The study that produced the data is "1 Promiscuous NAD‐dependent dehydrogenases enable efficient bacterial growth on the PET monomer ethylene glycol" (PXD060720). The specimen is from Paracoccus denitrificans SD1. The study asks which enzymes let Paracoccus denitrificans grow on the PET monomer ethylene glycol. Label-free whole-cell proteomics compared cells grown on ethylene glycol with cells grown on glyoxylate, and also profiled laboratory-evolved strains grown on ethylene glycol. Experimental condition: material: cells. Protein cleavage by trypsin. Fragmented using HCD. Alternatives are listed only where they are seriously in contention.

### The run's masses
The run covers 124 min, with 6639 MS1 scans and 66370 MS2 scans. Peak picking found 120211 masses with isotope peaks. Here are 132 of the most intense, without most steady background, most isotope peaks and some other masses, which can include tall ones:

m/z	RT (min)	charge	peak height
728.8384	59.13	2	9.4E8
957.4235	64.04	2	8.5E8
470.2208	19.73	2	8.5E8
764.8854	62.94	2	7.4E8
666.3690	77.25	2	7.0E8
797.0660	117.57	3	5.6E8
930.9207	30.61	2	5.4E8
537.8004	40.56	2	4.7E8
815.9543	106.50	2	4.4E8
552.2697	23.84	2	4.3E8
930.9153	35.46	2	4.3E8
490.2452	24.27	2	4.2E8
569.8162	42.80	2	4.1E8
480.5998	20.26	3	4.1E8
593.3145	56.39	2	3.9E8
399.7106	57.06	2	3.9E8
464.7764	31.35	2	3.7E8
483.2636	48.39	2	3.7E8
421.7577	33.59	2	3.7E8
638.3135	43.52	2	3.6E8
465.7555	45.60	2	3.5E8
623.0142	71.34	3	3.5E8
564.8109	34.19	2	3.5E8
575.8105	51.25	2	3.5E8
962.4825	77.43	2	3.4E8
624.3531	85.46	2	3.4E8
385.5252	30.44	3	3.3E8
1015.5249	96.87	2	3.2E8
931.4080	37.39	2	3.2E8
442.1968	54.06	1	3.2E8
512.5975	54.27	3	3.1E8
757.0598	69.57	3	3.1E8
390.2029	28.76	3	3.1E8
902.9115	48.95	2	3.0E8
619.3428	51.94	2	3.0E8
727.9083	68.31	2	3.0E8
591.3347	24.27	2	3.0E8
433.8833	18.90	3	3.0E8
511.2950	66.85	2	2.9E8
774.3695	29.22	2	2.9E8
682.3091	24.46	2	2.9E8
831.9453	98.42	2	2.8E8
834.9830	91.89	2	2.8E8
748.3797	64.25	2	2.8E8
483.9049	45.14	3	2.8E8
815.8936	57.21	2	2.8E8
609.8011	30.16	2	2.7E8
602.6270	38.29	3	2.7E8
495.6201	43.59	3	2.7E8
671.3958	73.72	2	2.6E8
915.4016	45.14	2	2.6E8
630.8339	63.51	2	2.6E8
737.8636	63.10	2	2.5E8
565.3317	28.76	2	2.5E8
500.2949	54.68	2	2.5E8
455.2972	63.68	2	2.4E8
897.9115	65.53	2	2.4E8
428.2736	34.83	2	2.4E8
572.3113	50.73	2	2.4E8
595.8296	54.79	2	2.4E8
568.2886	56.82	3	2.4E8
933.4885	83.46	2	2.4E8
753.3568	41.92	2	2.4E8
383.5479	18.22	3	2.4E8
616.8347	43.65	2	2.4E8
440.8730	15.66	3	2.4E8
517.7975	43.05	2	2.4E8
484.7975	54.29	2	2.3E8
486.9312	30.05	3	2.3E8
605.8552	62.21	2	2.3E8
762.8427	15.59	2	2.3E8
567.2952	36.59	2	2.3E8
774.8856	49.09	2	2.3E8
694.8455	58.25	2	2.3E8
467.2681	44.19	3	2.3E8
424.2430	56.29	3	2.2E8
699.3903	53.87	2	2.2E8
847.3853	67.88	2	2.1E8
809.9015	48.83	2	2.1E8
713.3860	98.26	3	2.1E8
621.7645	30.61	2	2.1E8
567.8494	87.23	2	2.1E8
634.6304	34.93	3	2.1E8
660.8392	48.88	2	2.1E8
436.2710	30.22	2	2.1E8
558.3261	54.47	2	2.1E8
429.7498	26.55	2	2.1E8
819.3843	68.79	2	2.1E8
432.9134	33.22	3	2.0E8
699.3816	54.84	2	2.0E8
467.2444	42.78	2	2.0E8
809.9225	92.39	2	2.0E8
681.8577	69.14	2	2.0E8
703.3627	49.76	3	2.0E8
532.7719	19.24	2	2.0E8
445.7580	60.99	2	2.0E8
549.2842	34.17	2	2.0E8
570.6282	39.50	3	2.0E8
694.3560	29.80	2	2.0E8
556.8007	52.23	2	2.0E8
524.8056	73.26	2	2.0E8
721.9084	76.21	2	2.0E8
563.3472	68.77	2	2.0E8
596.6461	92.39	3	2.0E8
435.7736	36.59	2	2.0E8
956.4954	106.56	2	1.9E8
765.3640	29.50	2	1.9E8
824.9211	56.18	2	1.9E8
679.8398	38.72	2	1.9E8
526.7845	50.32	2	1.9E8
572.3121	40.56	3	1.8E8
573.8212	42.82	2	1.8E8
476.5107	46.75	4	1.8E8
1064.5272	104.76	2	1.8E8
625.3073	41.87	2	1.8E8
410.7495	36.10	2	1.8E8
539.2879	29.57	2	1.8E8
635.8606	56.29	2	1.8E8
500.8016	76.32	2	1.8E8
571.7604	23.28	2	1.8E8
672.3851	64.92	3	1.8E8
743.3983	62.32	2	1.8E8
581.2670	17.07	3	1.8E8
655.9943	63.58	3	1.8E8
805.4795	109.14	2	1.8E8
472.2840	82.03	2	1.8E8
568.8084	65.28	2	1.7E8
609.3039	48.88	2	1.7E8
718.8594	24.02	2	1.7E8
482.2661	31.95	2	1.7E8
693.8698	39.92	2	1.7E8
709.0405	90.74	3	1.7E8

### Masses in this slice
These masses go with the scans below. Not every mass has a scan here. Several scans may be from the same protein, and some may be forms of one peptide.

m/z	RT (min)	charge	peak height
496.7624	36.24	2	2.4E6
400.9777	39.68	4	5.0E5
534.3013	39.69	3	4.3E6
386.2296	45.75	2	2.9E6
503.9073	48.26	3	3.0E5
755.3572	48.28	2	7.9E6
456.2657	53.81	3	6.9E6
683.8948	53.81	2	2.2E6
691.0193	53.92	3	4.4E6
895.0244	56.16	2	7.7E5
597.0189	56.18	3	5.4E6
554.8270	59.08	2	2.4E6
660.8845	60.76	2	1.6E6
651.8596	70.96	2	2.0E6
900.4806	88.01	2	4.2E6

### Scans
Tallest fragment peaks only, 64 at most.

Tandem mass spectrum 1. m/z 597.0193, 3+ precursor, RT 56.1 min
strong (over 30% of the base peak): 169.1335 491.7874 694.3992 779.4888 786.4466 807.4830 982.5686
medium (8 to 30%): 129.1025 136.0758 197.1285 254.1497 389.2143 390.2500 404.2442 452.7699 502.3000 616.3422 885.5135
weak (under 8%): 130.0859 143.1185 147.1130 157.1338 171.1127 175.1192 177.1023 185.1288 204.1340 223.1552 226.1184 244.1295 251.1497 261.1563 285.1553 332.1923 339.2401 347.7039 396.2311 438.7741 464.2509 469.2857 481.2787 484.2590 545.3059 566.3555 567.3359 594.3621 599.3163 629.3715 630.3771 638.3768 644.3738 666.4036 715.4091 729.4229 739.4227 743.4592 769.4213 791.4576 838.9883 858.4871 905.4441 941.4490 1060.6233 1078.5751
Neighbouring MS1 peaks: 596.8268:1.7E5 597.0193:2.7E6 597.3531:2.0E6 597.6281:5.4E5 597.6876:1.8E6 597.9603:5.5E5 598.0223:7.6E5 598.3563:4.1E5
Rank 1: LAQRPAGIPVGLNIGANK [confident]
Fragment ions:
y1-H2O 129.1025
y1-NH3 130.0859
internal GI-CO 143.1185
y1 147.1130
a2 157.1338
internal PV-CO 169.1335
internal GI 171.1127
b2 185.1288
internal PV 197.1285
internal PAG 226.1184
y2-NH3 244.1295
internal PVG 254.1497
y2 261.1563
internal GLN 285.1553
y3 332.1923
b7^2 347.7039
y4 389.2143
b8^2 404.2442
b9^2 452.7699
b4 469.2857
internal PVGLN 481.2787
y10^2 491.7874
y5 502.3000
internal PVGLNI 594.3621
y6-NH3 599.3163
y6 616.3422
b13^2 644.3738
a7 666.4036
b7 694.3992
y7 729.4229
y8-NH3 769.4213
a8 779.4888
y8 786.4466
b8 807.4830
y9 885.5135
y10 982.5686
b11 1060.6233

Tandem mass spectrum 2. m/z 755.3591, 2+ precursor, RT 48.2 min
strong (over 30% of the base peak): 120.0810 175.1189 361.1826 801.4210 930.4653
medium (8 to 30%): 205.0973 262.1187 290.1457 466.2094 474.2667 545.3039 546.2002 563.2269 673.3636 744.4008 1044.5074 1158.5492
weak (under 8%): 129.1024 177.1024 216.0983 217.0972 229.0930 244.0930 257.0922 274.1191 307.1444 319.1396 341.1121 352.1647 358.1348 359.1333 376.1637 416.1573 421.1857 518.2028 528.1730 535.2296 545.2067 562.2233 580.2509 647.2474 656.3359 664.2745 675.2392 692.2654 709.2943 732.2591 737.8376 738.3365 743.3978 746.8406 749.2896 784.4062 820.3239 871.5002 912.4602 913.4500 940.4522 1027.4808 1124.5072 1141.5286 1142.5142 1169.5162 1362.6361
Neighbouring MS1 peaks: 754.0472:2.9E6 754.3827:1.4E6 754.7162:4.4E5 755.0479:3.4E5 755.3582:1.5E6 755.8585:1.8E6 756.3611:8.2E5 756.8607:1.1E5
Rank 1: FGFNNEGAQAIADR [confident]
Fragment ions:
imm. F 120.0810
y1 175.1189
a2 177.1024
b2 205.0973
internal NE-CO 216.0983
internal NN 229.0930
internal NE 244.0930
internal FN 262.1187
y2 290.1457
internal GFN 319.1396
b3 352.1647
internal NNE 358.1348
y3 361.1826
internal FNN 376.1637
b4 466.2094
y4 474.2667
y5 545.3039
b5-NH3 563.2269
b5 580.2509
y6-NH3 656.3359
y6 673.3636
b6-NH3 692.2654
b6 709.2943
y7 744.4008
parent-NH3^2 746.8406
b7-NH3 749.2896
y8 801.4210
b8-NH3 820.3239
y9-H2O 912.4602
y9 930.4653
y10-NH3 1027.4808
y10 1044.5074
y11-NH3 1141.5286
y11 1158.5492
y13 1362.6361

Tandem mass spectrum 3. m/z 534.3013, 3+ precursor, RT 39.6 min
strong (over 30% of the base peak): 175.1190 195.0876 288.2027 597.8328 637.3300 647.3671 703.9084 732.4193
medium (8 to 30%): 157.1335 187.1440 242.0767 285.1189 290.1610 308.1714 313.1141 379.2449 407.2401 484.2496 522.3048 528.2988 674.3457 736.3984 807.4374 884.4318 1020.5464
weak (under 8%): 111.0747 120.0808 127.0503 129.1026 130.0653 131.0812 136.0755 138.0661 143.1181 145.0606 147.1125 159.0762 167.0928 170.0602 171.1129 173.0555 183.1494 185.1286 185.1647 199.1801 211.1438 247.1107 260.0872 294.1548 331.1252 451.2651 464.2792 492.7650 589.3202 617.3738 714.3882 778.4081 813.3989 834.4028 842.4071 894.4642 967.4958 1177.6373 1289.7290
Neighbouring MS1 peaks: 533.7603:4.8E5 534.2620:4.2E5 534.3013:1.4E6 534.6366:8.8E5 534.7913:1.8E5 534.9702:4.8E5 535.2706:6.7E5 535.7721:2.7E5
Rank 1: HGLVPLPGRPVTSDR [confident]
Fragment ions:
internal GL-CO 143.1181
a2 167.0928
internal GL 171.1129
y1 175.1190
internal PL-CO 183.1494
b2 195.0876
internal PL 211.1438
b3-H2O 290.1610
b3 308.1714
a4 379.2449
b4 407.2401
b9^2 464.2792
y9-NH3^2 484.2496
y9^2 492.7650
parent-H2O^3 528.2988
y11-NH3^2 589.3202
y11^2 597.8328
b6 617.3738
y12^2 647.3671
y6 674.3457
y13^2 703.9084
y14^2 732.4193
y9-NH3 967.4958
y11-NH3 1177.6373
Looks chimeric with: GDSAVDAYLR (2+, m/z 533.76): b2 173.0555, b3 260.0872, y2 288.2027, b4 331.1252, y3 451.2651, y4 522.3048, y5 637.3300, y6 736.3984, y7 807.4374, y8 894.4642

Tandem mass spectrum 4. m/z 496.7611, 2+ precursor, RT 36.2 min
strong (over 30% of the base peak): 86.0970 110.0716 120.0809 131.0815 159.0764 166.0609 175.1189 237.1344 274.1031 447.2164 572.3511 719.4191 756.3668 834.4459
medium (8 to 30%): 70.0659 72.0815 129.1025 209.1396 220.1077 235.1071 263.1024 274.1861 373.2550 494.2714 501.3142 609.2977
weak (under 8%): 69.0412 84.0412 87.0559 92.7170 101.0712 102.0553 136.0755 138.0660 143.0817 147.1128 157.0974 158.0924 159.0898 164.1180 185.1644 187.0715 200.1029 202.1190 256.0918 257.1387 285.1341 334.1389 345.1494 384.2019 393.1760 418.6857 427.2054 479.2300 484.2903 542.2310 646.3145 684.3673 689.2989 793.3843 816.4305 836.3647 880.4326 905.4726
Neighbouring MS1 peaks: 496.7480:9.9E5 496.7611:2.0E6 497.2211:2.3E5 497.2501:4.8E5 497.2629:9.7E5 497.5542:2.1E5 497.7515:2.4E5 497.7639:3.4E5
Rank 1: SADFAQVVR [confident]
Fragment ions:
imm. V 72.0815
imm. Q 101.0712
imm. F 120.0809
a2 131.0815
y1-NH3 158.0924
b2 159.0764
y1 175.1189
internal AD 187.0715
internal AQ 200.1029
internal DF-CO 235.1071
b3-H2O 256.0918
internal DF 263.1024
b3 274.1031
y2 274.1861
internal ADF 334.1389
y3 373.2550
y4-NH3 484.2903
y4 501.3142
y5 572.3511
y6 719.4191
y7-H2O 816.4305
y7 834.4459
Looks chimeric with: VHFDATFR (2+, m/z 496.75): b2 237.1344, b3 384.2019, y4 494.2714, y5 609.2977, y6 756.3668

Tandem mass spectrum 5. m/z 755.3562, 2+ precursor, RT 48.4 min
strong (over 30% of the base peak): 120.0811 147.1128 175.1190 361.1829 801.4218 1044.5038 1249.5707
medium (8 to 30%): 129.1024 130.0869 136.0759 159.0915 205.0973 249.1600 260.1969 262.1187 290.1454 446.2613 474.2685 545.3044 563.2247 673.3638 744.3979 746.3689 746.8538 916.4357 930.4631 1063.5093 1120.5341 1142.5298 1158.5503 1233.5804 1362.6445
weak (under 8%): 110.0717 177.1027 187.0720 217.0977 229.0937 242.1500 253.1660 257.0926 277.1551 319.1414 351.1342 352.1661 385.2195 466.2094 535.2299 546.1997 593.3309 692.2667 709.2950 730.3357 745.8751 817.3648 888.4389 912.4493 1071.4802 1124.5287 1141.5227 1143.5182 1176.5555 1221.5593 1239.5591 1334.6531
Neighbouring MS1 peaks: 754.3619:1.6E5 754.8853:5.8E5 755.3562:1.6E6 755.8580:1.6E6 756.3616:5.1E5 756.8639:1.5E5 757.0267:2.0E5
The same precursor as scan 2 and at about the same time. Shared peaks include that scan's y5, y6, y7, y8, y9, y10, y11 and y13.
Rank 1: FGFNNEGAQAIADR [confident]
Fragment ions:
imm. F 120.0811
y1 175.1190
a2 177.1027
internal EG 187.0720
b2 205.0973
internal NN 229.0937
internal FN 262.1187
y2 290.1454
internal GFN 319.1414
b3 352.1661
y3 361.1829
b4 466.2094
y4 474.2685
y5 545.3044
b5-NH3 563.2247
y6 673.3638
b6-NH3 692.2667
b6 709.2950
y7 744.3979
y8 801.4218
y9-H2O 912.4493
y9 930.4631
y10 1044.5038
y11-NH3 1141.5227
y11 1158.5503
y13 1362.6445
Looks chimeric with: IRDSEESVFGELK (2+, m/z 754.88): y1 147.1128, y2 260.1969, b3 385.2195, y4 446.2613, y5 593.3309, b6 730.3357, b7 817.3648, b8 916.4357, b9 1063.5093, b10 1120.5341, b11 1249.5707

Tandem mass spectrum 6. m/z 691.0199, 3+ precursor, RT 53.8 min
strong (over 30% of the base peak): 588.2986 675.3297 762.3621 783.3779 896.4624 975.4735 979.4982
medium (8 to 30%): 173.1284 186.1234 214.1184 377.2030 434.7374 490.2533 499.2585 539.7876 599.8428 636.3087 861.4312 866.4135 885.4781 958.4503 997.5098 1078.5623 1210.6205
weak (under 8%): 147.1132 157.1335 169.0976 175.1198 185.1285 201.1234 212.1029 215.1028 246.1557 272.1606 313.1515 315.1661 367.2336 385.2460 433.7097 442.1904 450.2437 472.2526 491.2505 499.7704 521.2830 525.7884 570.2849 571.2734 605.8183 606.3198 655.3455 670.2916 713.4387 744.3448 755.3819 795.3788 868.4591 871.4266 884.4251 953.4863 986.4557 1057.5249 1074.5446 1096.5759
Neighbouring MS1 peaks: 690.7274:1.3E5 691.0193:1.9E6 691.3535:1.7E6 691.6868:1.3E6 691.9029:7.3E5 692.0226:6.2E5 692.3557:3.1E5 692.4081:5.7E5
Rank 1: IAGAHADFLTVNVSSPNTEK [confident]
Fragment ions:
y1 147.1132
a2 157.1335
internal TV-CO 173.1284
b2 185.1285
internal VN-CO 186.1234
internal TV 201.1234
internal PN 212.1029
internal VN 214.1184
internal PNT 313.1515
internal TVN 315.1661
y3 377.2030
internal PNTE 442.1904
b5 450.2437
b10-H2O^2 490.2533
y4 491.2505
b10^2 499.2585
b6 521.2830
b11-H2O^2 539.7876
y5-H2O 570.2849
y5-NH3 571.2734
y5 588.2986
b12^2 605.8183
b12^2 13C 606.3198
b7 636.3087
b13^2 655.3455
y6 675.3297
y7-H2O 744.3448
a8 755.3819
y7 762.3621
b8 783.3779
y8 861.4312
y16-NH3^2 871.4266
b9 896.4624
y9-NH3 958.4503
y9 975.4735
b10 997.5098
y10-NH3 1057.5249
y10 1074.5446
b11-H2O 1078.5623
b11 1096.5759
b12 1210.6205

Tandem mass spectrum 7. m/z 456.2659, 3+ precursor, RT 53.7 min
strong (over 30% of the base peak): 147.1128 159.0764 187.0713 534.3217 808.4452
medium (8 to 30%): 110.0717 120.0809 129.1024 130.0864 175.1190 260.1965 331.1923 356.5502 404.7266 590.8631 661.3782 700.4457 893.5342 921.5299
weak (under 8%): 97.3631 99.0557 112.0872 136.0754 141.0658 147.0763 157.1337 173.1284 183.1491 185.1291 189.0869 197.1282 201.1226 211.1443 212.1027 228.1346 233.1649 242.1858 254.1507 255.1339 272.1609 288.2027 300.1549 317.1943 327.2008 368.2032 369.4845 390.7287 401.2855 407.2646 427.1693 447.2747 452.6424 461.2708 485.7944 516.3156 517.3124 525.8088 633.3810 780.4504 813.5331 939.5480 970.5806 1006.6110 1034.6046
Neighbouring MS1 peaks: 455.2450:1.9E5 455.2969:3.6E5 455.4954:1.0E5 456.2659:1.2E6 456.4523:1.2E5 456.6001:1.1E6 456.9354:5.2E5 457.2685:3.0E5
Rank 1: DALPNRPPVFIK [confident]
Fragment ions:
imm. R-NH3 112.0872
imm. F 120.0809
y1-H2O 129.1024
y1-NH3 130.0864
y1 147.1128
internal AL-CO 157.1337
a2 159.0764
internal LP-CO 183.1491
internal AL 185.1291
b2 187.0713
internal PV 197.1282
internal LP 211.1443
internal PN 212.1027
y2-H2O 242.1858
y2 260.1965
a3 272.1609
b3 300.1549
y9^3 356.5502
internal PNR 368.2032
y3 407.2646
y8^2 485.7944
y9-NH3^2 525.8088
y9^2 534.3217
y10^2 590.8631
internal PNRPPV 661.3782
y8 970.5806

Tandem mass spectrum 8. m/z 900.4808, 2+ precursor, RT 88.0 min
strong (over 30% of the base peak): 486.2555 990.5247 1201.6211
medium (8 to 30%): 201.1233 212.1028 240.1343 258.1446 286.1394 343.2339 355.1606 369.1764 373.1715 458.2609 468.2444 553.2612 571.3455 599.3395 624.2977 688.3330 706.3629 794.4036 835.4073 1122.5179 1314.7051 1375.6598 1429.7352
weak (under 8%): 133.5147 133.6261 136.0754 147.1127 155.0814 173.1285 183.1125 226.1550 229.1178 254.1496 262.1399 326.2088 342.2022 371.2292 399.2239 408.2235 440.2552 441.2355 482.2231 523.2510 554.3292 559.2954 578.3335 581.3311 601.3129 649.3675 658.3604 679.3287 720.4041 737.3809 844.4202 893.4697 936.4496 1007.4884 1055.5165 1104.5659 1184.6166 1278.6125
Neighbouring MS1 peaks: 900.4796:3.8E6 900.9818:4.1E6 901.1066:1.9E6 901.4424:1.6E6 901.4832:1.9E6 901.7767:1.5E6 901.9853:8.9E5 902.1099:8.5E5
Rank 1: ISGLDLPNPVGLAAGYDK [confident]
Fragment ions:
imm. Y 136.0754
y1 147.1127
a2 173.1285
b2-H2O 183.1125
b2 201.1233
internal PN 212.1028
internal LD 229.1178
b3-H2O 240.1343
internal PVG 254.1496
b3 258.1446
y2 262.1399
internal GLD 286.1394
internal LDL 342.2022
a4 343.2339
b4 371.2292
internal SGLD 373.1715
internal GLDL 399.2239
internal PNPV 408.2235
a5 458.2609
b5-H2O 468.2444
y4 482.2231
b5 486.2555
y5 553.2612
a6 571.3455
internal PNPVGL 578.3335
b6-H2O 581.3311
b6 599.3395
y12^2 601.3129
y6 624.2977
y14-H2O^2 706.3629
y7 737.3809
y8 794.4036
y9 893.4697
y10 990.5247
y11 1104.5659
y12 1201.6211
y13 1314.7051
y14 1429.7352
Looks chimeric with: YTFGTINTVSEIPGVDATEFAAQNR (3+, m/z 901.10): y5 559.2954, y7 835.4073, y8 936.4496, y9 1007.4884, y10 1122.5179, y12 1278.6125, y13 1375.6598

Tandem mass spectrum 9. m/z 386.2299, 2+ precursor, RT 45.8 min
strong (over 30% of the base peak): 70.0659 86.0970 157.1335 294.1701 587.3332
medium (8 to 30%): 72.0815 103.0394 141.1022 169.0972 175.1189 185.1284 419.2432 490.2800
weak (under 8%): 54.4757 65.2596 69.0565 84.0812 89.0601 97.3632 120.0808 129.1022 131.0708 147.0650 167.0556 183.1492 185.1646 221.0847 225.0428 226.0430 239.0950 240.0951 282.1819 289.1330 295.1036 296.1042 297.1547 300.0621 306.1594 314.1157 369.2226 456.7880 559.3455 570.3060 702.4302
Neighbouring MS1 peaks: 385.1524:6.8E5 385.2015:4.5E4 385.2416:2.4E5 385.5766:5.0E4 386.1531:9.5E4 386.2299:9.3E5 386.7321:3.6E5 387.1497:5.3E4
Rank 1: ALPALMR [confident]
Fragment ions:
imm. P 70.0659
imm. L/I 86.0970
internal PA-CO 141.1022
a2 157.1335
internal PA 169.0972
y1 175.1189
b2 185.1284
b3 282.1819
y2-NH3 289.1330
y5^2 294.1701
y2 306.1594
y3 419.2432
y4 490.2800
y5-NH3 570.3060
y5 587.3332

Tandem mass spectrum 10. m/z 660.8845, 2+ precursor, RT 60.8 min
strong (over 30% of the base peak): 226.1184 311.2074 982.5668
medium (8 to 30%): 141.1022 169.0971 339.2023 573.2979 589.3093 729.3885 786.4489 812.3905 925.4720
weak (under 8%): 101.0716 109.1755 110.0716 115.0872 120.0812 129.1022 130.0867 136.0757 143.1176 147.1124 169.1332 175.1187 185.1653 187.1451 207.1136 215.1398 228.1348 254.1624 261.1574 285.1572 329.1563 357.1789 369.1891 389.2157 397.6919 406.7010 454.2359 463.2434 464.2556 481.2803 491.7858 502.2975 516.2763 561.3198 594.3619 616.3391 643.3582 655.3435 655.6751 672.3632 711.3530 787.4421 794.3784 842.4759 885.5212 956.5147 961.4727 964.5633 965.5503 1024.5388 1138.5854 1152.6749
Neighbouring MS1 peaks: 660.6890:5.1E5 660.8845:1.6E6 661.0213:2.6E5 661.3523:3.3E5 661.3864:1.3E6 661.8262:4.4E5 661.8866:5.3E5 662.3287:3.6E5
Relative to scan 1, this peptide measures about 468.28 Da lighter. Shared peaks include scan 1's y2, y4, y5, y6, y8, y9, y10 and y10^2. Shifted by that mass: that scan's b7 to 226.1184 (b3 here), b8 to 339.2023 (b4 here).
Rank 1: PAGIPVGLNIGANK [confident]
Fragment ions:
y1-H2O 129.1022
y1-NH3 130.0867
a2 141.1022
y1 147.1124
b2 169.0971
b3 226.1184
internal LN 228.1348
y2 261.1574
internal GLN 285.1572
a4 311.2074
b4 339.2023
y4 389.2157
internal PVGLN 481.2803
y10^2 491.7858
y5 502.2975
internal PVGLNI 594.3619
y6 616.3391
y8 786.4489
y9 885.5212
y10-NH3 965.5503
y10 982.5668
y12 1152.6749

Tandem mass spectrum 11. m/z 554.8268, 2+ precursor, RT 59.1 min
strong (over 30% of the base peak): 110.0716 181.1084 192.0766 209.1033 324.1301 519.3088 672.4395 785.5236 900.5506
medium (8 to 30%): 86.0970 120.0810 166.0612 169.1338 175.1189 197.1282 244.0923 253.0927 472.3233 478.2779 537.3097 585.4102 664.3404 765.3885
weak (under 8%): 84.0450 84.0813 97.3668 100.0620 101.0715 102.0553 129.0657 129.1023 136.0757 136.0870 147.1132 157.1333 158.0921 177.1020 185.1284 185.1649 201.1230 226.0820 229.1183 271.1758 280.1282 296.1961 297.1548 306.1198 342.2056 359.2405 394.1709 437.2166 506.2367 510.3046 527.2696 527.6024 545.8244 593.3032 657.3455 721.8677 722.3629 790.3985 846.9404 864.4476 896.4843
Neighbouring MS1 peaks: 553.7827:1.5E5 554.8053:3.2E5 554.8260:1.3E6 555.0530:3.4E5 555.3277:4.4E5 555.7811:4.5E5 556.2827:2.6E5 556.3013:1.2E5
Rank 1: AHDLSILALR [confident]
Fragment ions:
imm. L/I 86.0970
imm. H 110.0716
internal LA-CO 157.1333
y1-NH3 158.0921
y1 175.1189
a2 181.1084
internal LA 185.1284
internal LS 201.1230
b2 209.1033
internal DL 229.1183
internal HD 253.0927
y2-NH3 271.1758
b3-H2O 306.1198
b3 324.1301
y3 359.2405
b4 437.2166
y4 472.3233
b5-H2O 506.2367
y9-H2O^2 510.3046
y9^2 519.3088
parent-H2O^2 545.8244
y5 585.4102
y6 672.4395
y7 785.5236
y8 900.5506

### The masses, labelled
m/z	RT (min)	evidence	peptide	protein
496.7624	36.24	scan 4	SADFAQVVR	Dihydroorotate dehydrogenase (quinone) (A1B624)
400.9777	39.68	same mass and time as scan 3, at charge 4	HGLVPLPGRPVTSDR	Dihydroorotate dehydrogenase (quinone) (A1B624)
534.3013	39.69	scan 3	HGLVPLPGRPVTSDR	Dihydroorotate dehydrogenase (quinone) (A1B624)
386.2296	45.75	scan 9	ALPALMR	Dihydroorotate dehydrogenase (quinone) (A1B624)
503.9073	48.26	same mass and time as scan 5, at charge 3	FGFNNEGAQAIADR	Dihydroorotate dehydrogenase (quinone) (A1B624)
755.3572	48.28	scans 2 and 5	FGFNNEGAQAIADR	Dihydroorotate dehydrogenase (quinone) (A1B624)
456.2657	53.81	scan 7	DALPNRPPVFIK	Dihydroorotate dehydrogenase (quinone) (A1B624)
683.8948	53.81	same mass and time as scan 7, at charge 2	DALPNRPPVFIK	Dihydroorotate dehydrogenase (quinone) (A1B624)
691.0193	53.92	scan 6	IAGAHADFLTVNVSSPNTEK	Dihydroorotate dehydrogenase (quinone) (A1B624)
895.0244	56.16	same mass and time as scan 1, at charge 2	LAQRPAGIPVGLNIGANK	Dihydroorotate dehydrogenase (quinone) (A1B624)
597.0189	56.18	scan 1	LAQRPAGIPVGLNIGANK	Dihydroorotate dehydrogenase (quinone) (A1B624)
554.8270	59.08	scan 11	AHDLSILALR	Dihydroorotate dehydrogenase (quinone) (A1B624)
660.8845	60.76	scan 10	PAGIPVGLNIGANK	Dihydroorotate dehydrogenase (quinone) (A1B624)
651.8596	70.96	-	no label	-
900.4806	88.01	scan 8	ISGLDLPNPVGLAAGYDK	Dihydroorotate dehydrogenase (quinone) (A1B624)

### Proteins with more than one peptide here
- Scans 1, 2, 3, 4, 5, 6, 7, 8, 9, 10 and 11: 10 peptides of Dihydroorotate dehydrogenase (quinone) (Pden_2884, A1B624). These scans cover residues 20-44, 49-66, 70-76, 113-144, 150-178 and 200-211 of its 352 residues.